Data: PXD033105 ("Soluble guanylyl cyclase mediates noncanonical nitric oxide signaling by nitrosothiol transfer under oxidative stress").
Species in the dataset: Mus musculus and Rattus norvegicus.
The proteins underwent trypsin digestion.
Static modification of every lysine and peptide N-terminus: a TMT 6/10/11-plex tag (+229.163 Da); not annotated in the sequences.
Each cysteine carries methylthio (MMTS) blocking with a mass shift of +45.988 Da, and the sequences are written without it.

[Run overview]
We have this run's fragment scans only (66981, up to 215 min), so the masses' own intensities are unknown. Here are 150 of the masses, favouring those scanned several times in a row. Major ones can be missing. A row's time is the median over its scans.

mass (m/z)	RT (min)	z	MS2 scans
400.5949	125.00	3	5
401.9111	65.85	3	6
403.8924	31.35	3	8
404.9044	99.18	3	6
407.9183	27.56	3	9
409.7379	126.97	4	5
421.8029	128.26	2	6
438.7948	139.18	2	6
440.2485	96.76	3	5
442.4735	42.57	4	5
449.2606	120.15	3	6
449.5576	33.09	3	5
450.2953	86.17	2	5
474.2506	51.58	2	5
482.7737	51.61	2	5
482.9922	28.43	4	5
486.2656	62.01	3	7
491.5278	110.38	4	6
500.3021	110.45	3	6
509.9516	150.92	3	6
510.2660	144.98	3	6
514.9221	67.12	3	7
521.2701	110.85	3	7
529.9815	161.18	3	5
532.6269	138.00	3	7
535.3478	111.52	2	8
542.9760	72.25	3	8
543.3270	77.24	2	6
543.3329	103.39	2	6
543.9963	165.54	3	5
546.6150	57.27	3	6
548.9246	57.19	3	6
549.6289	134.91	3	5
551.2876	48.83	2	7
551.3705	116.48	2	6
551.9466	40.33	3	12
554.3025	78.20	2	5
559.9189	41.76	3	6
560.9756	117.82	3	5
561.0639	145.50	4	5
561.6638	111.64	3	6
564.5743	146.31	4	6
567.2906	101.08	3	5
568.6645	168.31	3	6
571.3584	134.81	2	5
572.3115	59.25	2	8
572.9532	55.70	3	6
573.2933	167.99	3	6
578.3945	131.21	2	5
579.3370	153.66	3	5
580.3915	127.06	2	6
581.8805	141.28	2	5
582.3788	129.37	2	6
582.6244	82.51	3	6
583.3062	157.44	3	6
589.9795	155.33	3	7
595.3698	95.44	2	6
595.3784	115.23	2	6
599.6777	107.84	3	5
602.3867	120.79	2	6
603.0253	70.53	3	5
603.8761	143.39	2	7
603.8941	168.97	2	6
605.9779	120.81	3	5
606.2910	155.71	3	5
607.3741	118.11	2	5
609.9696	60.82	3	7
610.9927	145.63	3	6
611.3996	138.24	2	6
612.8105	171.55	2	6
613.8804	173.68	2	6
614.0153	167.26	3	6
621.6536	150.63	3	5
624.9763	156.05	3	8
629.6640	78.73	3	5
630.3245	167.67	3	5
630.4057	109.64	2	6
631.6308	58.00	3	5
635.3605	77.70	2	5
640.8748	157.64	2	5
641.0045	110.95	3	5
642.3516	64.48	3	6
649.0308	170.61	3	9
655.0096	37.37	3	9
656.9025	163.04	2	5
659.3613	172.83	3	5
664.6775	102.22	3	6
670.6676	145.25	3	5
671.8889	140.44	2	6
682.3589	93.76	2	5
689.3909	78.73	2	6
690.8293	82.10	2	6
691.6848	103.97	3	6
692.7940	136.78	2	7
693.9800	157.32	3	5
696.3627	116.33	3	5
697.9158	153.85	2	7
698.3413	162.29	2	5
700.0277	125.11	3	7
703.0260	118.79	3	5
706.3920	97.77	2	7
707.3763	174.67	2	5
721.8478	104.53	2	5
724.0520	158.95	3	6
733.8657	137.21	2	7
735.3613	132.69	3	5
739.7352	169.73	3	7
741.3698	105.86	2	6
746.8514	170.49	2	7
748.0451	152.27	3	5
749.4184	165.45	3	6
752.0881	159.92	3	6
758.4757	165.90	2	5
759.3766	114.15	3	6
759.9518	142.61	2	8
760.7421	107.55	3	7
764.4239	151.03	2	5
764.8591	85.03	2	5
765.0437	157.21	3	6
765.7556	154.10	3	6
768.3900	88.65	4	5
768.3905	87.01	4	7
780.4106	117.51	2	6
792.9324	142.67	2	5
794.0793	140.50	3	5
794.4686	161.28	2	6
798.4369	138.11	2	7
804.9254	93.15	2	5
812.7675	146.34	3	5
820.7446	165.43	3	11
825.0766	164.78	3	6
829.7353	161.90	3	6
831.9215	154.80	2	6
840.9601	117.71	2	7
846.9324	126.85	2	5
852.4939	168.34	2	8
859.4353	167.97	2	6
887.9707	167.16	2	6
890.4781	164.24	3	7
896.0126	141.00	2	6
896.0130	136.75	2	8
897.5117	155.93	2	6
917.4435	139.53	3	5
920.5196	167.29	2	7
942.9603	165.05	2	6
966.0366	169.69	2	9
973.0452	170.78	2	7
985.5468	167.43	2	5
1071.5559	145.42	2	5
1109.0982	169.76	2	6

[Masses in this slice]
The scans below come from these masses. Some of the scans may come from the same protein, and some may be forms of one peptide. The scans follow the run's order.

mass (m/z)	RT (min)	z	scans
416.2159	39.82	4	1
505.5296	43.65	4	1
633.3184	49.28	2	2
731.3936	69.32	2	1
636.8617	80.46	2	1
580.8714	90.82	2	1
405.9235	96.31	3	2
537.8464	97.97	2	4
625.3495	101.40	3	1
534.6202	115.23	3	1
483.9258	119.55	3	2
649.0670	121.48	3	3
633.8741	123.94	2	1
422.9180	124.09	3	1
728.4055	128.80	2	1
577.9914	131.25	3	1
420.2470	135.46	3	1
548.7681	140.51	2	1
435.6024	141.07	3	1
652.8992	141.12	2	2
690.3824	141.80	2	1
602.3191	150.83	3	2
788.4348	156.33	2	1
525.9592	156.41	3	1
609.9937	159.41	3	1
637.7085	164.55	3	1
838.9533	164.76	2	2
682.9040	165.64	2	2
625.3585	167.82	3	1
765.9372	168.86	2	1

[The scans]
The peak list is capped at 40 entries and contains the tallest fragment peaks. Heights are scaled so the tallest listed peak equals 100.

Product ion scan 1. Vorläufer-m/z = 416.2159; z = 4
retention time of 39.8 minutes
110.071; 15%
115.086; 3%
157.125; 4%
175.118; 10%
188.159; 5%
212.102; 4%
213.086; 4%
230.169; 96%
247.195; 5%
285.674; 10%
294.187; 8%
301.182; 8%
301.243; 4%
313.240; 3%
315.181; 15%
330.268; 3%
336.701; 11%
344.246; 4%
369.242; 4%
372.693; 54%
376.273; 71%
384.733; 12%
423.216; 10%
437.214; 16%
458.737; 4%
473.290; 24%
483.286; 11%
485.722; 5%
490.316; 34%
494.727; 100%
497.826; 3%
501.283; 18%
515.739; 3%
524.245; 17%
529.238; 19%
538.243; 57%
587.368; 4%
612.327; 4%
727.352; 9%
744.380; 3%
Candidates, best first:
1) RNEDEDSPNK, 99%
Protein: Large ribosomal subunit protein eL31 (Rpl31, P62902, Rattus norvegicus)
What each peak is:
212.102,internal PN
230.169,whole tag
285.674,y3-NH3 2+
294.187,y3 2+
315.181,b3 2+
372.693,b4 2+
376.273,y1
437.214,b5 2+
473.290,y2-NH3
483.286,b2-NH3
485.722,b6-H2O 2+
490.316,y2
494.727,b6 2+
529.238,b7-H2O 2+
538.243,b7 2+
587.368,y3
612.327,b3-NH3
727.352,b4-NH3
744.380,b4

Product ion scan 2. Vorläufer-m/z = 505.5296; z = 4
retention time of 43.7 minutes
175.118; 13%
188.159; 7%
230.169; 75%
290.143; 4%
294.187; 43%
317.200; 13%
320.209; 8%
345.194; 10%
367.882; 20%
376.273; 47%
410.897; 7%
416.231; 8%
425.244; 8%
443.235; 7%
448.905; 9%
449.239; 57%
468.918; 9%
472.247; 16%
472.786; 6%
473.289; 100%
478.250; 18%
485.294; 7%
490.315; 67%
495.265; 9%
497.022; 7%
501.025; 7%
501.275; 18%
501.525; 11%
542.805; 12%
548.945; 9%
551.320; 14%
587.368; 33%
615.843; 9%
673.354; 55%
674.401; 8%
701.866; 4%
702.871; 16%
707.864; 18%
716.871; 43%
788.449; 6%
Compared with scan 1, the neutral mass is about 357.25 Da heavier. Recurring here: scan 1's y1, y2, y3 and y3 2+. Shifted by that mass, divided by the ion's charge: that scan's b4 2+ to 551.320 (b5 2+ here), b5 2+ to 615.843 (b6 2+ here), b6 2+ to 673.354 (b7 2+ here), b7 2+ to 716.871 (b8 2+ here).
Candidates, best first:
1) KRNEDEDSPNK, 99%
Protein: Large ribosomal subunit protein eL31 (Rpl31, P62902, Rattus norvegicus)
What each peak is:
230.169,whole tag
294.187,y3 2+
367.882,b5 3+
376.273,y1
410.897,b6 3+
449.239,b7 3+
473.289,y2-NH3
478.250,b8 3+
485.294,b4-NH3 2+
490.315,y2
501.025,precursor-H2O 4+
501.275,precursor-NH3 4+
501.525,precursor-NH3 4+ isotope
542.805,b5-NH3 2+
551.320,b5 2+
587.368,y3
615.843,b6 2+
673.354,b7 2+
674.401,y4
707.864,b8-H2O 2+
716.871,b8 2+

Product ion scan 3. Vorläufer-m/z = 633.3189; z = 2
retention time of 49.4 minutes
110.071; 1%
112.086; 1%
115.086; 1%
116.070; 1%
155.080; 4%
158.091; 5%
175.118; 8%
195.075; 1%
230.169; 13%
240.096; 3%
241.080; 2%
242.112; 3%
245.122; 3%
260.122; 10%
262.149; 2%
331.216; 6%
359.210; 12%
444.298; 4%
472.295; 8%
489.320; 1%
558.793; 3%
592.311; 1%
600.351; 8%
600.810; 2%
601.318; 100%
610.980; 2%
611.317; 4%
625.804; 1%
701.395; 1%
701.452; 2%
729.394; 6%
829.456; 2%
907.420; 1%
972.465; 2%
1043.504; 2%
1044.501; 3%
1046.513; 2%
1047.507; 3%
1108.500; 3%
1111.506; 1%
Candidates, best first:
1) ELQEQM(+15.99)SR, 99%
Protein: eIF5-mimic protein 2 (Bzw1, Q6P7P5, Rattus norvegicus)
What each peak is:
112.086,imm R-NH3
158.091,y1-NH3
175.118,y1
230.169,whole tag
245.122,y2-NH3
260.122,y4-H2O 2+
262.149,y2
331.216,a1
359.210,b1
444.298,a2
472.295,b2
600.351,b3
601.318,precursor-CH4SO 2+
701.395,a4
729.394,b4
907.420,y7

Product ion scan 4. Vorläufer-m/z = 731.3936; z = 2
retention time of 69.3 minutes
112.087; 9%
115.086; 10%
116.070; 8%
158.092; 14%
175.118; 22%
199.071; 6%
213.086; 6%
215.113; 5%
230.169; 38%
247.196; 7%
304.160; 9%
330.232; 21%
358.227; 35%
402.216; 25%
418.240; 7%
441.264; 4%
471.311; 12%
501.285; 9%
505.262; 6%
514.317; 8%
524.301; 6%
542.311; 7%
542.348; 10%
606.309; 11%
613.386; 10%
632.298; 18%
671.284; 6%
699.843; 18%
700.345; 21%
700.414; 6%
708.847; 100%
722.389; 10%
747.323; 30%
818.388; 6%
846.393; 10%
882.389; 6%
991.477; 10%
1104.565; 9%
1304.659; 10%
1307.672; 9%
Candidates, best first:
1) QIAASSQESVGR, 99%
Protein: Delta-1-pyrroline-5-carboxylate synthase (Aldh18a1, Q9Z110, Mus musculus)
What each peak is:
112.087,imm R-NH3
158.092,y1-NH3
175.118,y1
215.113,y2-NH3
230.169,whole tag
330.232,a1
358.227,b1
418.240,y4
471.311,b2
542.348,b3
613.386,b4
700.414,b5
722.389,precursor-H2O 2+
991.477,y10
1104.565,y11

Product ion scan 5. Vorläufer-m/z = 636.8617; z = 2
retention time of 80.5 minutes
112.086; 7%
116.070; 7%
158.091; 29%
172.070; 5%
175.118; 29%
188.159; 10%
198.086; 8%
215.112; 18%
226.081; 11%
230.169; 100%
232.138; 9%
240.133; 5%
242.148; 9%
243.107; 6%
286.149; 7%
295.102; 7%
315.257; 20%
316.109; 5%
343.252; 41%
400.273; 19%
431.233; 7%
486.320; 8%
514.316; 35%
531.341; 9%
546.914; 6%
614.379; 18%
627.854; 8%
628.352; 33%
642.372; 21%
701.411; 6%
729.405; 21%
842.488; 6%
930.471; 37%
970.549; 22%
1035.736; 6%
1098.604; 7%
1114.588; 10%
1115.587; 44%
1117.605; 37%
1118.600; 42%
Candidates, best first:
1) LGNQSLQAGR, 99%
Protein: Ras-related protein Rab-31 (Rab31, Q6GQP4, Rattus norvegicus)
What each peak is:
112.086,imm R-NH3
158.091,y1-NH3
172.070,internal GN
175.118,y1
215.112,y2-NH3
230.169,whole tag
232.138,y2
242.148,internal LQ
243.107,internal NQ
286.149,y3-NH3
315.257,a1
343.252,b1
400.273,b2
431.233,y4
486.320,a3
514.316,b3
614.379,a4
627.854,precursor-H2O 2+
628.352,precursor-NH3 2+
642.372,b4
701.411,a5
729.405,b5
842.488,b6
930.471,y9
970.549,b7
1098.604,b9

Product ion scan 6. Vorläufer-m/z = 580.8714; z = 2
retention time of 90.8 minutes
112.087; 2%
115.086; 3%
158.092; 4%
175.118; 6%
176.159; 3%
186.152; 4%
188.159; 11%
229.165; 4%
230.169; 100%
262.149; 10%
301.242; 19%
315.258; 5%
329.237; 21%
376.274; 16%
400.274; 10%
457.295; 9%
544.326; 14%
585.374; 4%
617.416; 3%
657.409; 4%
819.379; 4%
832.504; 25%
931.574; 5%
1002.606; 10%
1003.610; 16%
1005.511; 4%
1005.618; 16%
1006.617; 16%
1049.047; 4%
Candidates, best first:
1) VAGSLQK, 80%
Protein: Charged multivesicular body protein 3 (Chmp3, Q8CGS4, Rattus norvegicus), if the peptide is right
What each peak is:
230.169,whole tag
301.242,a1
329.237,b1
376.274,y1
400.274,b2
457.295,b3
544.326,b4
617.416,y3
657.409,b5
832.504,y6

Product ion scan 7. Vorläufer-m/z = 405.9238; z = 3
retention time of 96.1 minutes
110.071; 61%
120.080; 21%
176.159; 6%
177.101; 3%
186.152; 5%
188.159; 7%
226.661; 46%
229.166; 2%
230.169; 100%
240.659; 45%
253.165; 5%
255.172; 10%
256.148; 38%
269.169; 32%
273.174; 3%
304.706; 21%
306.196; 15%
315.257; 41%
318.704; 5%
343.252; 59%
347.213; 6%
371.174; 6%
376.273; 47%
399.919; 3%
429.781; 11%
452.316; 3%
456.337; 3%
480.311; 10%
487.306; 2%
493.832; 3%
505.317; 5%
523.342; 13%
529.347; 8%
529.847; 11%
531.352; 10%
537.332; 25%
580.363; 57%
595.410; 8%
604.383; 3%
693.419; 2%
Candidates, best first:
1) IHGVGFK, 99%
Protein: Large ribosomal subunit protein eL31 (Rpl31, P62902, Rattus norvegicus)
What each peak is:
110.071,imm H
120.080,imm F
230.169,whole tag
240.659,b2 2+
269.169,b3 2+
315.257,a1
318.704,b4 2+
343.252,b1
347.213,b5 2+
376.273,y1
399.919,precursor-H2O 3+
452.316,a2
480.311,b2
523.342,y2
537.332,b3
580.363,y3
693.419,b5

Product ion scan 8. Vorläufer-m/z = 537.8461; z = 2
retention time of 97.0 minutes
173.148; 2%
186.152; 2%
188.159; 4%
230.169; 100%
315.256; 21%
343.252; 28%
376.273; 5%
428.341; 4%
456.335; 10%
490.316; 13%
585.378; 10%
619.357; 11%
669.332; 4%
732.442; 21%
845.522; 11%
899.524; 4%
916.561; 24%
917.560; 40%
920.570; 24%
Candidates, best first: unassigned

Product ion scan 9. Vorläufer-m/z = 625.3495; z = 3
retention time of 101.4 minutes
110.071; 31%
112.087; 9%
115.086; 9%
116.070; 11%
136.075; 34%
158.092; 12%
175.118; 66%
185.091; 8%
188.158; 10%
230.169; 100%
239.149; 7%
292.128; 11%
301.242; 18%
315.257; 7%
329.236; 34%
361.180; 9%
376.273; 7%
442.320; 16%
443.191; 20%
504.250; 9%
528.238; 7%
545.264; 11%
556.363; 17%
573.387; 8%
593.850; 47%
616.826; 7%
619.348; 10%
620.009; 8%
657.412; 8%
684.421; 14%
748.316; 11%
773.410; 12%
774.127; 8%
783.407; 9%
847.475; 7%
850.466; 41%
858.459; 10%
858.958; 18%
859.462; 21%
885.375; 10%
Candidates, best first:
1) VINQYQVVRPSADR, 99%
Protein: Ubiquitin carboxyl-terminal hydrolase 10 (Usp10, Q3KR59, Rattus norvegicus)
What each peak is:
112.087,imm R-NH3
136.075,imm Y
158.092,y1-NH3
175.118,y1
185.091,internal PS
230.169,whole tag
292.128,internal QY
301.242,a1
329.236,b1
361.180,y3
442.320,b2
528.238,y5-NH3
545.264,y5
556.363,b3
619.348,precursor-H2O 3+
684.421,b4
773.410,y13 2+
783.407,y7-NH3
847.475,b5
850.466,b13 2+

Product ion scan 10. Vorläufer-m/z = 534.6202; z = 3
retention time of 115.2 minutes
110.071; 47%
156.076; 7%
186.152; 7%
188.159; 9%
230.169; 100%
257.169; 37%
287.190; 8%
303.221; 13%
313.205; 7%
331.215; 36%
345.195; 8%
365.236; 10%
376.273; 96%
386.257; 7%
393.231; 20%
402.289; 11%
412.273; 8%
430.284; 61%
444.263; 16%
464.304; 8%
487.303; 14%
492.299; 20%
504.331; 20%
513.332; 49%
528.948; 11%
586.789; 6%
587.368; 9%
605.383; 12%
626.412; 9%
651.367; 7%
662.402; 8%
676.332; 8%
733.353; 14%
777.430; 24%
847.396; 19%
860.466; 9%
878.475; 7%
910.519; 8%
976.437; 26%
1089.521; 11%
Candidates, best first:
1) TVPCGNELHK, 99%
Protein: Ras-related protein Rab-31 (Rab31, Q6GQP4, Rattus norvegicus)
What each peak is:
110.071,imm H
230.169,whole tag
257.169,y2 2+
303.221,a1
331.215,b1
376.273,y1
402.289,a2
412.273,b2-H2O
430.284,b2
513.332,y2
528.948,precursor-NH3 3+
586.789,y8 2+
626.412,y3
676.332,b4
733.353,b5
847.396,b6
976.437,b7
1089.521,b8

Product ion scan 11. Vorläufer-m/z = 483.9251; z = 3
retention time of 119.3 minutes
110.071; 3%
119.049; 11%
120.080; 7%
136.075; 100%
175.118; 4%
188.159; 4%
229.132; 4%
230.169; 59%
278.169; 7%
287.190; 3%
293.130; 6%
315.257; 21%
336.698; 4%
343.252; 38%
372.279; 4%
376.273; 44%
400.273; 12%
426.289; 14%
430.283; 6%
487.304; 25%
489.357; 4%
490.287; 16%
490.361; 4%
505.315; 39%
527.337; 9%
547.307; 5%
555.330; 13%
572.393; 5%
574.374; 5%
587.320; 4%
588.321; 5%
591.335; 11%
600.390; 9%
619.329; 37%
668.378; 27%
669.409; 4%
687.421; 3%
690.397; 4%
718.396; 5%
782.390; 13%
Candidates, best first:
1) IM(+15.99)EYYEK, 99%
Protein: V-type proton ATPase subunit E 1 (Atp6v1e1, Q6PCU2, Rattus norvegicus)
What each peak is:
136.075,imm Y
230.169,whole tag
315.257,a1
343.252,b1
376.273,y1
426.289,b2-CH4SO
487.304,y2-H2O
490.287,b2
505.315,y2
555.330,b3-CH4SO
591.335,a3
619.329,b3
668.378,y3
718.396,b4-CH4SO
782.390,b4

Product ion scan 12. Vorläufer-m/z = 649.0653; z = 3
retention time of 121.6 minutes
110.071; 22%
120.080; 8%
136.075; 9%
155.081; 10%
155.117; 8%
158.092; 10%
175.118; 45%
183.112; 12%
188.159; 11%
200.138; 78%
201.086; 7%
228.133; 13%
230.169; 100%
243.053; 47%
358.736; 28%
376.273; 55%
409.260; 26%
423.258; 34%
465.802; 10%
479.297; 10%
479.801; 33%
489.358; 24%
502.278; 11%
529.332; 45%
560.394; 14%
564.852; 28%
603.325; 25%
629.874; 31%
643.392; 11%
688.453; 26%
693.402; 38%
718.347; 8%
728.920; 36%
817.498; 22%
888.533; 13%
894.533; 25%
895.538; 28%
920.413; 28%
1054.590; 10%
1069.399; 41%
Candidates, best first:
1) KEELVAEQALK, 50%
2) KEELVAEQAIK, 50%
Protein: eIF5-mimic protein 2 (Bzw1, Q6P7P5, Rattus norvegicus) (or a close relative)
What each peak is for the leading candidate:
201.086,internal AE
230.169,whole tag
358.736,b2 2+
376.273,y1
423.258,b3 2+
479.801,b4 2+
489.358,y2
529.332,b5 2+
560.394,y3
564.852,b6 2+
643.392,precursor-NH3 3+
688.453,y4
693.402,b8 2+
728.920,b9 2+
817.498,y5
888.533,y6

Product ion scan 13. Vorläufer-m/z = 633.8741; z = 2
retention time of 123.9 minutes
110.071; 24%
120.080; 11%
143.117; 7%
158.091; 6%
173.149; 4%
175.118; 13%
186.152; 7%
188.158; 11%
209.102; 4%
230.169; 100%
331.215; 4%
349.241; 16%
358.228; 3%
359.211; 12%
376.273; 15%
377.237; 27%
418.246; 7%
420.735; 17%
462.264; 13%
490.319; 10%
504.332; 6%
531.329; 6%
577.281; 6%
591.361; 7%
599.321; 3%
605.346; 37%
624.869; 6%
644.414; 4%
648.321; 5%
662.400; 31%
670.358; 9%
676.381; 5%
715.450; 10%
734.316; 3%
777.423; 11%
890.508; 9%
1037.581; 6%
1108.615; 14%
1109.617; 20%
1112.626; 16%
Candidates, best first:
1) FLDASGAK, 99%
Protein: eIF5-mimic protein 2 (Bzw1, Q6P7P5, Rattus norvegicus)
What each peak is:
120.080,imm F
230.169,whole tag
349.241,a1
376.273,y1
377.237,b1
490.319,b2
504.332,y3
591.361,y4
605.346,b3
624.869,precursor-H2O 2+
662.400,y5
676.381,b4
777.423,y6
890.508,y7
Apparently also in the isolation window: TSILAAANPVSGHYDR/3 at m/z 634.34, with y1 175.118, b2 418.246, b3 531.329, b4 644.414, b5 715.450, y6 734.316

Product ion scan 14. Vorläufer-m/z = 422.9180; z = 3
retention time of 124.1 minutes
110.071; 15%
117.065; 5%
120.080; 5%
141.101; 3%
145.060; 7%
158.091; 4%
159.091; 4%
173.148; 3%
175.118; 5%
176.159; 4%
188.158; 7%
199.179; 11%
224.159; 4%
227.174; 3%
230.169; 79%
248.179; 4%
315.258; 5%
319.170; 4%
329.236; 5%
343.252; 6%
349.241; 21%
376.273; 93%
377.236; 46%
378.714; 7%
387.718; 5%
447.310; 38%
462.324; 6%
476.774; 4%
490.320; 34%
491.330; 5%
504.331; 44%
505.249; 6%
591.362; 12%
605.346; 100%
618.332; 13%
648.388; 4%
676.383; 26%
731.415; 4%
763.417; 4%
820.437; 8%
Same neutral mass as scan 13, in a different charge state and at about the same time. The peaks in common include scan 13's b1, b2, b3, b4, y1, y3 and y4.
Candidates, best first:
1) FLDASGAK, 99%
Protein: eIF5-mimic protein 2 (Bzw1, Q6P7P5, Rattus norvegicus)
What each peak is:
117.065,internal SG-CO
120.080,imm F
145.060,internal SG
224.159,y2 2+
230.169,whole tag
349.241,a1
376.273,y1
377.236,b1
447.310,y2
462.324,a2
490.320,b2
504.331,y3
591.362,y4
605.346,b3
648.388,a4
676.383,b4
763.417,b5
820.437,b6

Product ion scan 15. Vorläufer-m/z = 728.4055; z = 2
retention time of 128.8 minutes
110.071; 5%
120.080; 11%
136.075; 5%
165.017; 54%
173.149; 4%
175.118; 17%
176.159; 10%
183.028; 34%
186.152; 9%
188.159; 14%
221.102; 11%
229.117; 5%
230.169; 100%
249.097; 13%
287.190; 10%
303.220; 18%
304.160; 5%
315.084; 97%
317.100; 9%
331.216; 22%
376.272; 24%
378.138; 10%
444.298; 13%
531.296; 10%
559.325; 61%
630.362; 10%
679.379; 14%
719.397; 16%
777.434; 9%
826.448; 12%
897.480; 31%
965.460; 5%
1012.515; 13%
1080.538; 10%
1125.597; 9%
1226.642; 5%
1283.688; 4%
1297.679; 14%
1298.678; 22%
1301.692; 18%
Candidates, best first:
1) TLDAFSSEK, 99%
Protein: Serine/threonine-protein phosphatase CPPED1 (Cpped1, Q66H71, Rattus norvegicus)
What each peak is:
120.080,imm F
230.169,whole tag
303.220,a1
331.216,b1
376.272,y1
444.298,b2
559.325,b3
630.362,b4
679.379,y4
719.397,precursor-H2O 2+
777.434,b5
826.448,y5
897.480,y6
1012.515,y7
1080.538,b8
1125.597,y8

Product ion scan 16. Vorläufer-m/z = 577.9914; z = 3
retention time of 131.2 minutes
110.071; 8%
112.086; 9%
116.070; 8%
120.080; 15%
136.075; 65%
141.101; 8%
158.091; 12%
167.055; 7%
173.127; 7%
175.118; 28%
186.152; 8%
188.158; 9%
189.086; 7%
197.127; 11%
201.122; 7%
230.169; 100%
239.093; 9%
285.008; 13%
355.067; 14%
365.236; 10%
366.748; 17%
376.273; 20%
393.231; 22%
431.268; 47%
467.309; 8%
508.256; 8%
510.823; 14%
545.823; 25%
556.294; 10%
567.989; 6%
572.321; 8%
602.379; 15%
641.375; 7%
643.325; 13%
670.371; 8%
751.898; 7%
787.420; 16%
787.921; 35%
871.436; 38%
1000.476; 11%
Candidates, best first:
1) YYSLDELSKR, 85%
Protein: Serine/threonine-protein phosphatase CPPED1 (Cpped1, Q66H71, Rattus norvegicus)
What each peak is:
112.086,imm R-NH3
136.075,imm Y
158.091,y1-NH3
173.127,internal SL-CO
175.118,y1
201.122,internal SL
230.169,whole tag
365.236,a1
366.748,y4 2+
393.231,b1
431.268,y5 2+
556.294,b2
572.321,precursor-NH3 3+
602.379,y3-NH3
643.325,b3
670.371,y9 2+
871.436,b5
1000.476,b6

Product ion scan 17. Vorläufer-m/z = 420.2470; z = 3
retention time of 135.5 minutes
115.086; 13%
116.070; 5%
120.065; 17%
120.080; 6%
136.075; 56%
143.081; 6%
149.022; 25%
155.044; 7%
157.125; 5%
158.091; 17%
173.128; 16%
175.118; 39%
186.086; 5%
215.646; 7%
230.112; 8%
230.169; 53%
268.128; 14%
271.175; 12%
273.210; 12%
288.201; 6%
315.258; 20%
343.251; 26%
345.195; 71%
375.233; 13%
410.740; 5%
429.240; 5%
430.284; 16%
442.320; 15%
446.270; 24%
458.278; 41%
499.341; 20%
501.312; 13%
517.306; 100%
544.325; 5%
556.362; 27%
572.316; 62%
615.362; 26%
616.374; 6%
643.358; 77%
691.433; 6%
Candidates, best first:
1) DINAVAASLR, 99%
Protein: eIF5-mimic protein 2 (Bzw1, Q6P7P5, Rattus norvegicus)
What each peak is:
115.086,internal AA-CO
143.081,internal AA
158.091,y1-NH3
175.118,y1
186.086,internal NA
230.112,internal AAS
230.169,whole tag
271.175,y2-NH3
288.201,y2
345.195,b1
375.233,y3
429.240,y4-NH3
430.284,a2
446.270,y4
458.278,b2
517.306,y5
544.325,a3
572.316,b3
615.362,a4
616.374,y6
643.358,b4

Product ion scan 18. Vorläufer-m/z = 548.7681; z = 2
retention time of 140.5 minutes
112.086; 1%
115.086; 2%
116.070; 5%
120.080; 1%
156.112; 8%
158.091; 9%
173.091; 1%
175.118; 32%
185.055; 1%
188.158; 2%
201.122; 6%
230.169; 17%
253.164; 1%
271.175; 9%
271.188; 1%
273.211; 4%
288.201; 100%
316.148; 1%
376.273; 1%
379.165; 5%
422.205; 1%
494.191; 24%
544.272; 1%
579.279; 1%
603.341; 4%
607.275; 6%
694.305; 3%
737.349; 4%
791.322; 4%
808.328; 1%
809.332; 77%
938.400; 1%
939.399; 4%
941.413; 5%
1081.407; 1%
Candidates, best first:
1) CDLSDIR, 99%
Protein: Ras-related protein Rab-31 (Rab31, Q6GQP4, Rattus norvegicus)
What each peak is:
112.086,imm R-NH3
158.091,y1-NH3
175.118,y1
201.122,internal LS
230.169,whole tag
271.175,y2-NH3
288.201,y2
316.148,internal DLS
379.165,b1
494.191,b2
579.279,a3
603.341,y5
607.275,b3
694.305,b4
791.322,b5-H2O
809.332,b5

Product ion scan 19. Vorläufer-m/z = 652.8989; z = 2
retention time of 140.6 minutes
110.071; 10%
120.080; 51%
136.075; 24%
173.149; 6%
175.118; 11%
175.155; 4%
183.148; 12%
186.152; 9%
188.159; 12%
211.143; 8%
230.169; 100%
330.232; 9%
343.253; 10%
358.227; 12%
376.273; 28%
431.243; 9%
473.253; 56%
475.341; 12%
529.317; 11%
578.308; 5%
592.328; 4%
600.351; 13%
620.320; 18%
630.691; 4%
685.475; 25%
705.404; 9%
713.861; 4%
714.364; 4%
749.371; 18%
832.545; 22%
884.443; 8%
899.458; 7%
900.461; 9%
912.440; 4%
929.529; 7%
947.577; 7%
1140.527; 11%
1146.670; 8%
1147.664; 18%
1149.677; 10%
Candidates, best first:
1) QDFPLVK, 99%
Protein: V-type proton ATPase subunit E 1 (Atp6v1e1, Q6PCU2, Rattus norvegicus)
What each peak is:
120.080,imm F
183.148,internal PL-CO
211.143,internal PL
230.169,whole tag
330.232,a1
358.227,b1
376.273,y1
473.253,b2
475.341,y2
592.328,a3
620.320,b3
685.475,y4
832.545,y5
929.529,b6
947.577,y6

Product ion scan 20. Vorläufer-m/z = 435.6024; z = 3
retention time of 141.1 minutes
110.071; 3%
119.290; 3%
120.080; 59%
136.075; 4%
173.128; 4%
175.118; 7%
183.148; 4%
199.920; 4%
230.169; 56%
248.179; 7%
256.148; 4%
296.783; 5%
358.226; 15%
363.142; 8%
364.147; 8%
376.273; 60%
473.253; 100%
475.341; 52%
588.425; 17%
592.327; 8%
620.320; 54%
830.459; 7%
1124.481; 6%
Same neutral mass as scan 19, in a different charge state and at about the same time. The peaks in common include that scan's b1, b2, b3, y1 and y2.
Candidates, best first:
1) QDFPLVK, 99%
Protein: V-type proton ATPase subunit E 1 (Atp6v1e1, Q6PCU2, Rattus norvegicus)
What each peak is:
120.080,imm F
230.169,whole tag
358.226,b1
376.273,y1
473.253,b2
475.341,y2
588.425,y3
592.327,a3
620.320,b3
830.459,b5

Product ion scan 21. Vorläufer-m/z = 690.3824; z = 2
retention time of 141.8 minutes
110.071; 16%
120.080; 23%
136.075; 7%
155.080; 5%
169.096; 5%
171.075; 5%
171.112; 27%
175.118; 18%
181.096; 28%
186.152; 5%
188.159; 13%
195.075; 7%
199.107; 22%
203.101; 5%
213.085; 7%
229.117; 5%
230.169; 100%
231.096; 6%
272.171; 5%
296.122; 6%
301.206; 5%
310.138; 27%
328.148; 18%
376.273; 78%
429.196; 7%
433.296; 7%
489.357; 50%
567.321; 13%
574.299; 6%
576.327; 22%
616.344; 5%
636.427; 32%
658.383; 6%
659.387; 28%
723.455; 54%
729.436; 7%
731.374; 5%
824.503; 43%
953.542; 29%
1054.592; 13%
Candidates, best first: no reliable match

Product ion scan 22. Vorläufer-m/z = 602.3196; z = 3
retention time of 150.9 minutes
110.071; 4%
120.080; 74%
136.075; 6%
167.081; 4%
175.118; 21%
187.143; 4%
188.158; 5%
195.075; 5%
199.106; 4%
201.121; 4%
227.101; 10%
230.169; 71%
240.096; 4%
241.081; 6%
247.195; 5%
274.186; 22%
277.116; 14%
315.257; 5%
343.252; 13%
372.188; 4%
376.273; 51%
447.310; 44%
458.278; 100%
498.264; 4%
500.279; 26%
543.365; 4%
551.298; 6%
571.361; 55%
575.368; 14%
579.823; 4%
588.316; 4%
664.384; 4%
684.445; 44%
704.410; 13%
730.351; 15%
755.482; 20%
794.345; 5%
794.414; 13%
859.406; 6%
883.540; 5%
Candidates, best first:
1) LDLIAQQM(+15.99)M(+15.99)PEVR, 99%
Protein: V-type proton ATPase subunit E 1 (Atp6v1e1, Q6PCU2, Rattus norvegicus)
What each peak is:
175.118,y1
199.106,internal PE-CO
227.101,internal PE
230.169,whole tag
274.186,y2
315.257,a1
343.252,b1
458.278,b2
500.279,y4
543.365,a3
571.361,b3
684.445,b4
730.351,y6-CH4SO
755.482,b5
794.345,y6
883.540,b6

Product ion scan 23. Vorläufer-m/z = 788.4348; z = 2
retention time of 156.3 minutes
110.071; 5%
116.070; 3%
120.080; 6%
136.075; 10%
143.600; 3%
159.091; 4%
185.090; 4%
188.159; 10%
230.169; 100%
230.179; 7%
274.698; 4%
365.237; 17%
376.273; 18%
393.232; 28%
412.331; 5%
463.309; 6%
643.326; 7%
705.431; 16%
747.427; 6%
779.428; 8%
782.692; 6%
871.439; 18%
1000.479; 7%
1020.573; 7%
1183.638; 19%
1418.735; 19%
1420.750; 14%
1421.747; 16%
Relative to scan 16, the neutral mass is about 156.10 Da lighter. The peaks in common include scan 16's b1, b3, b5 and b6.
Candidates, best first:
1) YYSLDELSK, 99%
Protein: Serine/threonine-protein phosphatase CPPED1 (Cpped1, Q66H71, Rattus norvegicus)
What each peak is:
136.075,imm Y
230.169,whole tag
365.237,a1
376.273,y1
393.232,b1
463.309,y2
643.326,b3
705.431,y4
779.428,precursor-H2O 2+
871.439,b5
1000.479,b6
1020.573,y7
1183.638,y8

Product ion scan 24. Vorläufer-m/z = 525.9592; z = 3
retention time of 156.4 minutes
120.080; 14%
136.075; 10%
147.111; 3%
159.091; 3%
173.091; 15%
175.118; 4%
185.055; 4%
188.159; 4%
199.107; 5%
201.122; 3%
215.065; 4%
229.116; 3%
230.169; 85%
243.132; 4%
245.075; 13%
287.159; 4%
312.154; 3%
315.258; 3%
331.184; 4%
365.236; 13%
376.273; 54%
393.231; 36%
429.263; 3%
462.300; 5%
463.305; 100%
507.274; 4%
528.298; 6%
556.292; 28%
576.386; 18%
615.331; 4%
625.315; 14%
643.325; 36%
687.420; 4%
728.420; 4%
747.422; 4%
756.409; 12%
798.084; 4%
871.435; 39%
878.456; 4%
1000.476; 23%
The same neutral mass as scan 23, at another charge and at about the same time. The peaks in common include scan 23's b1, b3, b5, b6, y1 and y2.
Candidates, best first:
1) YYSLDELSK, 99%
Protein: Serine/threonine-protein phosphatase CPPED1 (Cpped1, Q66H71, Rattus norvegicus)
What each peak is:
136.075,imm Y
201.122,internal SL
229.116,internal LD
230.169,whole tag
243.132,internal EL
245.075,internal DE
365.236,a1
376.273,y1
393.231,b1
463.305,y2
528.298,a2
556.292,b2
576.386,y3
615.331,a3
625.315,b3-H2O
643.325,b3
687.420,y4-H2O
756.409,b4
871.435,b5
1000.476,b6

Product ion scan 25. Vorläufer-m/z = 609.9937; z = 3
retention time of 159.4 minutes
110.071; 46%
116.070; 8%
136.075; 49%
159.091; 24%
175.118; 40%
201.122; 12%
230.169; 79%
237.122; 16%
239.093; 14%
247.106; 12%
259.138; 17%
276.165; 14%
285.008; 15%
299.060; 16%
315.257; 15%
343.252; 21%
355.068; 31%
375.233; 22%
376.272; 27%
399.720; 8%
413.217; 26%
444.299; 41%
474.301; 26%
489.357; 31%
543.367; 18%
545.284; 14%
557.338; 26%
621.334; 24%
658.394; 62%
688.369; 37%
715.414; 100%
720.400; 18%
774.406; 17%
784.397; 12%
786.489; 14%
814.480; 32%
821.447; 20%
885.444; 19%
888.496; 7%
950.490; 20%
Candidates, best first:
1) LTVDGVETYM(+15.99)VVTR, 99%
Protein: Phosphatidylinositol 5-phosphate 4-kinase type-2 beta (Pip4k2b, O88377, Rattus norvegicus)
What each peak is:
136.075,imm Y
175.118,y1
201.122,internal TV
230.169,whole tag
259.138,y2-NH3
276.165,y2
315.257,a1
343.252,b1
375.233,y3
444.299,b2
474.301,y4
543.367,b3
557.338,y5-CH4SO
621.334,y5
658.394,b4
715.414,b5
720.400,y6-CH4SO
784.397,y6
786.489,a6
814.480,b6
821.447,y7-CH4SO
885.444,y7
950.490,y8-CH4SO

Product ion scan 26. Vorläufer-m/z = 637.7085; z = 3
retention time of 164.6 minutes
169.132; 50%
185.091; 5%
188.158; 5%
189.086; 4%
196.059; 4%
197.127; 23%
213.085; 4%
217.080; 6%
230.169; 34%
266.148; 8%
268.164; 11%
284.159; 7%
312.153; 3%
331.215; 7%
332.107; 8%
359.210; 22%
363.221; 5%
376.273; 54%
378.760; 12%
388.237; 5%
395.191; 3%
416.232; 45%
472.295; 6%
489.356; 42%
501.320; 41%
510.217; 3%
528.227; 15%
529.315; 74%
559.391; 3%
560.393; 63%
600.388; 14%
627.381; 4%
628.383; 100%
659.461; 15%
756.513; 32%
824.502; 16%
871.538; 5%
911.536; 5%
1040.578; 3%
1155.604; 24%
Candidates, best first:
1) EGLVPVSEDPVAIK, 99%
Protein: Ubiquitin carboxyl-terminal hydrolase 10 (Usp10, Q3KR59, Rattus norvegicus)
What each peak is:
169.132,internal VP-CO
185.091,internal DP-CO
189.086,internal SE-CO
197.127,internal VP
213.085,internal DP
217.080,internal SE
230.169,whole tag
266.148,internal PVS-H2O
268.164,internal PVA
284.159,internal PVS
312.153,internal DPV
331.215,a1
332.107,internal SED
359.210,b1
376.273,y1
378.760,y5 2+
388.237,a2
416.232,b2
489.356,y2
501.320,a3
528.227,internal PVSED
529.315,b3
560.393,y3
600.388,a4
628.383,b4
659.461,y4
756.513,y5
824.502,b6
871.538,y6
911.536,b7
1040.578,b8
1155.604,b9

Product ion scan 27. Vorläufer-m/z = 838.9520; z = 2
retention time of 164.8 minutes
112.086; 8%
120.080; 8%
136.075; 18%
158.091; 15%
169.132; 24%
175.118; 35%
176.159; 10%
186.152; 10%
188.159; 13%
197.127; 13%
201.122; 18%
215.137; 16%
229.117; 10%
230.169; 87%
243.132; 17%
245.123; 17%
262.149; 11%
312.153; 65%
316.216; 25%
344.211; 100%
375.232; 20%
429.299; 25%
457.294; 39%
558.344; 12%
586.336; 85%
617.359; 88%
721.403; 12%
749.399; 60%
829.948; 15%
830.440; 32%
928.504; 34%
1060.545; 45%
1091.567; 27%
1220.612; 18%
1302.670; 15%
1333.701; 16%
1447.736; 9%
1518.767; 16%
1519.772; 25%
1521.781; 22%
Candidates, best first:
1) NIEYPVDLEISR, 99%
Protein: Ubiquitin carboxyl-terminal hydrolase 10 (Usp10, Q3KR59, Rattus norvegicus)
What each peak is:
112.086,imm R-NH3
136.075,imm Y
158.091,y1-NH3
169.132,internal PV-CO
175.118,y1
197.127,internal PV
201.122,internal IS
215.137,internal IE-CO
229.117,internal DL
230.169,whole tag
243.132,internal IE
245.123,y2-NH3
262.149,y2
312.153,internal PVD
316.216,a1
344.211,b1
375.232,y3
429.299,a2
457.294,b2
558.344,a3
586.336,b3
617.359,y5
721.403,a4
749.399,b4
829.948,precursor-H2O 2+
830.440,precursor-NH3 2+
928.504,y8
1060.545,b7
1091.567,y9
1220.612,y10
1302.670,b9
1333.701,y11

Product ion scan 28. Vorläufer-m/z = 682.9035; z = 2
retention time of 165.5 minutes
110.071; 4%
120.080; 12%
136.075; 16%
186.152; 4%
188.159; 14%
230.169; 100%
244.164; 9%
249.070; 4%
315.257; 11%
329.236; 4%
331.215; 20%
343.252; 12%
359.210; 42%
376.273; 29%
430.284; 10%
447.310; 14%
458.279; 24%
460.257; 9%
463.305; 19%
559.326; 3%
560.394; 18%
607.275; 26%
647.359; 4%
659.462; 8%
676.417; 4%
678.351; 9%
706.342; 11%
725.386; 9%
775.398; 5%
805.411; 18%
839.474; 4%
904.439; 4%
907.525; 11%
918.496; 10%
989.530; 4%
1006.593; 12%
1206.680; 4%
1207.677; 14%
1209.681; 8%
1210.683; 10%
Candidates, best first:
1) EVCVVLAK, 99%
Protein: Charged multivesicular body protein 3 (Chmp3, Q8CGS4, Rattus norvegicus)
What each peak is:
230.169,whole tag
249.070,internal VC
331.215,a1
359.210,b1
376.273,y1
430.284,a2
447.310,y2
458.279,b2
560.394,y3
607.275,b3
659.462,y4
678.351,a4
706.342,b4
805.411,b5
907.525,y6
918.496,b6
989.530,b7
1006.593,y7
Apparently also in the isolation window: ETVSEESNVLCLSK/3 at m/z 681.35, with b2 460.257, y2 463.305, b3 559.326, y4 725.386, b5 775.398, b6 904.439

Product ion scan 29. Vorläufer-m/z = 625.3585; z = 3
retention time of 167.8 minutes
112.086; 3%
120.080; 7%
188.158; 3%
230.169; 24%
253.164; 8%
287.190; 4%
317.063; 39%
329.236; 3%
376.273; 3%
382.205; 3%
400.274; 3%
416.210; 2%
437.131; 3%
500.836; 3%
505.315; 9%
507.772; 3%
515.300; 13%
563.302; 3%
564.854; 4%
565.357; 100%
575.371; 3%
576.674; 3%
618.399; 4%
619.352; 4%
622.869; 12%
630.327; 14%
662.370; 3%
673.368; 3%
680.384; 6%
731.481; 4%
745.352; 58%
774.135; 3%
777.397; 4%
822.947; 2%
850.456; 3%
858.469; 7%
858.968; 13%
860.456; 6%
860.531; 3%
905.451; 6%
Candidates, best first:
1) GLDDDLRELLKE, 99%
Protein: Serine/threonine-protein phosphatase CPPED1 (Cpped1, Q66H71, Rattus norvegicus)
What each peak is:
112.086,imm R-NH3
230.169,whole tag
253.164,y2 2+
287.190,b1
400.274,b2
505.315,y2
507.772,b7 2+
515.300,b3
565.357,y7 2+
618.399,y3
619.352,precursor-H2O 3+
622.869,y8 2+
630.327,b4
680.384,y9 2+
731.481,y4
745.352,b5
860.531,y5

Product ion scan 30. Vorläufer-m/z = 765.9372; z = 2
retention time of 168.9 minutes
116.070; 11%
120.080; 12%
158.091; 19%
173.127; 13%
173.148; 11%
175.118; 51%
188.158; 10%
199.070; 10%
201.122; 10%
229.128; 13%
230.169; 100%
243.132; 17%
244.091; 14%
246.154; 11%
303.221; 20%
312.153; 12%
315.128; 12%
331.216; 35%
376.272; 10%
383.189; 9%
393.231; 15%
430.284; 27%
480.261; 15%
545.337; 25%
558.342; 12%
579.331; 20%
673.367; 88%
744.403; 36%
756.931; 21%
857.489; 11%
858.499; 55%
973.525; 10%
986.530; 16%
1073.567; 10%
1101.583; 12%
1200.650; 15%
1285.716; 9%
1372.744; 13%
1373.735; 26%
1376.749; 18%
Candidates, best first:
1) TVQDALESLVAR, 99%
Protein: Ubiquitin carboxyl-terminal hydrolase 10 (Usp10, Q3KR59, Rattus norvegicus)
What each peak is:
158.091,y1-NH3
173.127,internal SL-CO
175.118,y1
201.122,internal SL
229.128,y2-NH3
230.169,whole tag
243.132,internal LE
244.091,internal QD
246.154,y2
303.221,a1
315.128,internal QDA
331.216,b1
430.284,b2
545.337,y5
558.342,b3
673.367,b4
744.403,b5
756.931,precursor-H2O 2+
857.489,b6
858.499,y8
973.525,y9
986.530,b7
1073.567,b8
1101.583,y10
1200.650,y11
1285.716,b10

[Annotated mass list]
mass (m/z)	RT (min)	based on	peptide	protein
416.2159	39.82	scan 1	RNEDEDSPNK	Rpl31
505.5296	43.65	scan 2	KRNEDEDSPNK	Rpl31
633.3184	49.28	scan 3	ELQEQM(+15.99)SR	Bzw1
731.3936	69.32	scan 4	QIAASSQESVGR	Aldh18a1
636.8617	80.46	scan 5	LGNQSLQAGR	Rab31
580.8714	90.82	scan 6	VAGSLQK (uncertain)	Chmp3, if the peptide is right
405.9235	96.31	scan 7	IHGVGFK	Rpl31
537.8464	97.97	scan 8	not assigned	-
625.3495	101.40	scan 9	VINQYQVVRPSADR	Usp10
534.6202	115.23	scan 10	TVPCGNELHK	Rab31
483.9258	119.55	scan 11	IM(+15.99)EYYEK	Atp6v1e1
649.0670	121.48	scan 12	KEELVAEQALK (I or L uncertain)	Bzw1 (or a close relative)
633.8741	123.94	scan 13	FLDASGAK	Bzw1
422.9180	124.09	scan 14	FLDASGAK	Bzw1
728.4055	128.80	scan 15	TLDAFSSEK	Cpped1
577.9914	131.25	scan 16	YYSLDELSKR	Cpped1
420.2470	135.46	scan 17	DINAVAASLR	Bzw1
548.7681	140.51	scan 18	CDLSDIR	Rab31
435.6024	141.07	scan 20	QDFPLVK	Atp6v1e1
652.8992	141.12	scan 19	QDFPLVK	Atp6v1e1
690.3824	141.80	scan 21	not assigned	-
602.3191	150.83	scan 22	LDLIAQQM(+15.99)M(+15.99)PEVR	Atp6v1e1
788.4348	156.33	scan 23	YYSLDELSK	Cpped1
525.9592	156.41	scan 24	YYSLDELSK	Cpped1
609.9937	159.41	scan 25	LTVDGVETYM(+15.99)VVTR	Pip4k2b
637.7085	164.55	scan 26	EGLVPVSEDPVAIK	Usp10
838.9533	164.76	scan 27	NIEYPVDLEISR	Usp10
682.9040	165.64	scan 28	EVCVVLAK	Chmp3
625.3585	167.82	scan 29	GLDDDLRELLKE	Cpped1
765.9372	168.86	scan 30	TVQDALESLVAR	Usp10

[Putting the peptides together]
- Scans 1, 2 and 7: 3 peptides of Large ribosomal subunit protein eL31 (Rpl31, P62902, Rattus norvegicus). These scans cover residues 33-39 and 91-101 of its 125 residues.
- Scans 3, 12, 13, 14 and 17: 4 peptides of eIF5-mimic protein 2 (Bzw1, Q6P7P5, Rattus norvegicus). These scans cover residues 53-60, 198-207, 260-267 and 309-319 of its 419 residues. 1 of the peptides could also come from a close relative.
- Scans 5, 10 and 18: 3 peptides of Ras-related protein Rab-31 (Rab31, Q6GQP4, Rattus norvegicus). These scans cover residues 47-56, 121-127 and 183-192 of its 195 residues.
- Scans 9, 26, 27 and 30: 4 peptides of Ubiquitin carboxyl-terminal hydrolase 10 (Usp10, Q3KR59, Rattus norvegicus). These scans cover residues 378-391, 638-649, 699-710 and 768-781 of its 794 residues.
- Scans 11, 19, 20 and 22: 3 peptides of V-type proton ATPase subunit E 1 (Atp6v1e1, Q6PCU2, Rattus norvegicus). These scans cover residues 53-59, 139-145 and 200-212 of its 226 residues.
- Scans 15, 16, 23, 24 and 29: 4 peptides of Serine/threonine-protein phosphatase CPPED1 (Cpped1, Q66H71, Rattus norvegicus). These scans cover residues 17-25 and 291-312 of its 312 residues.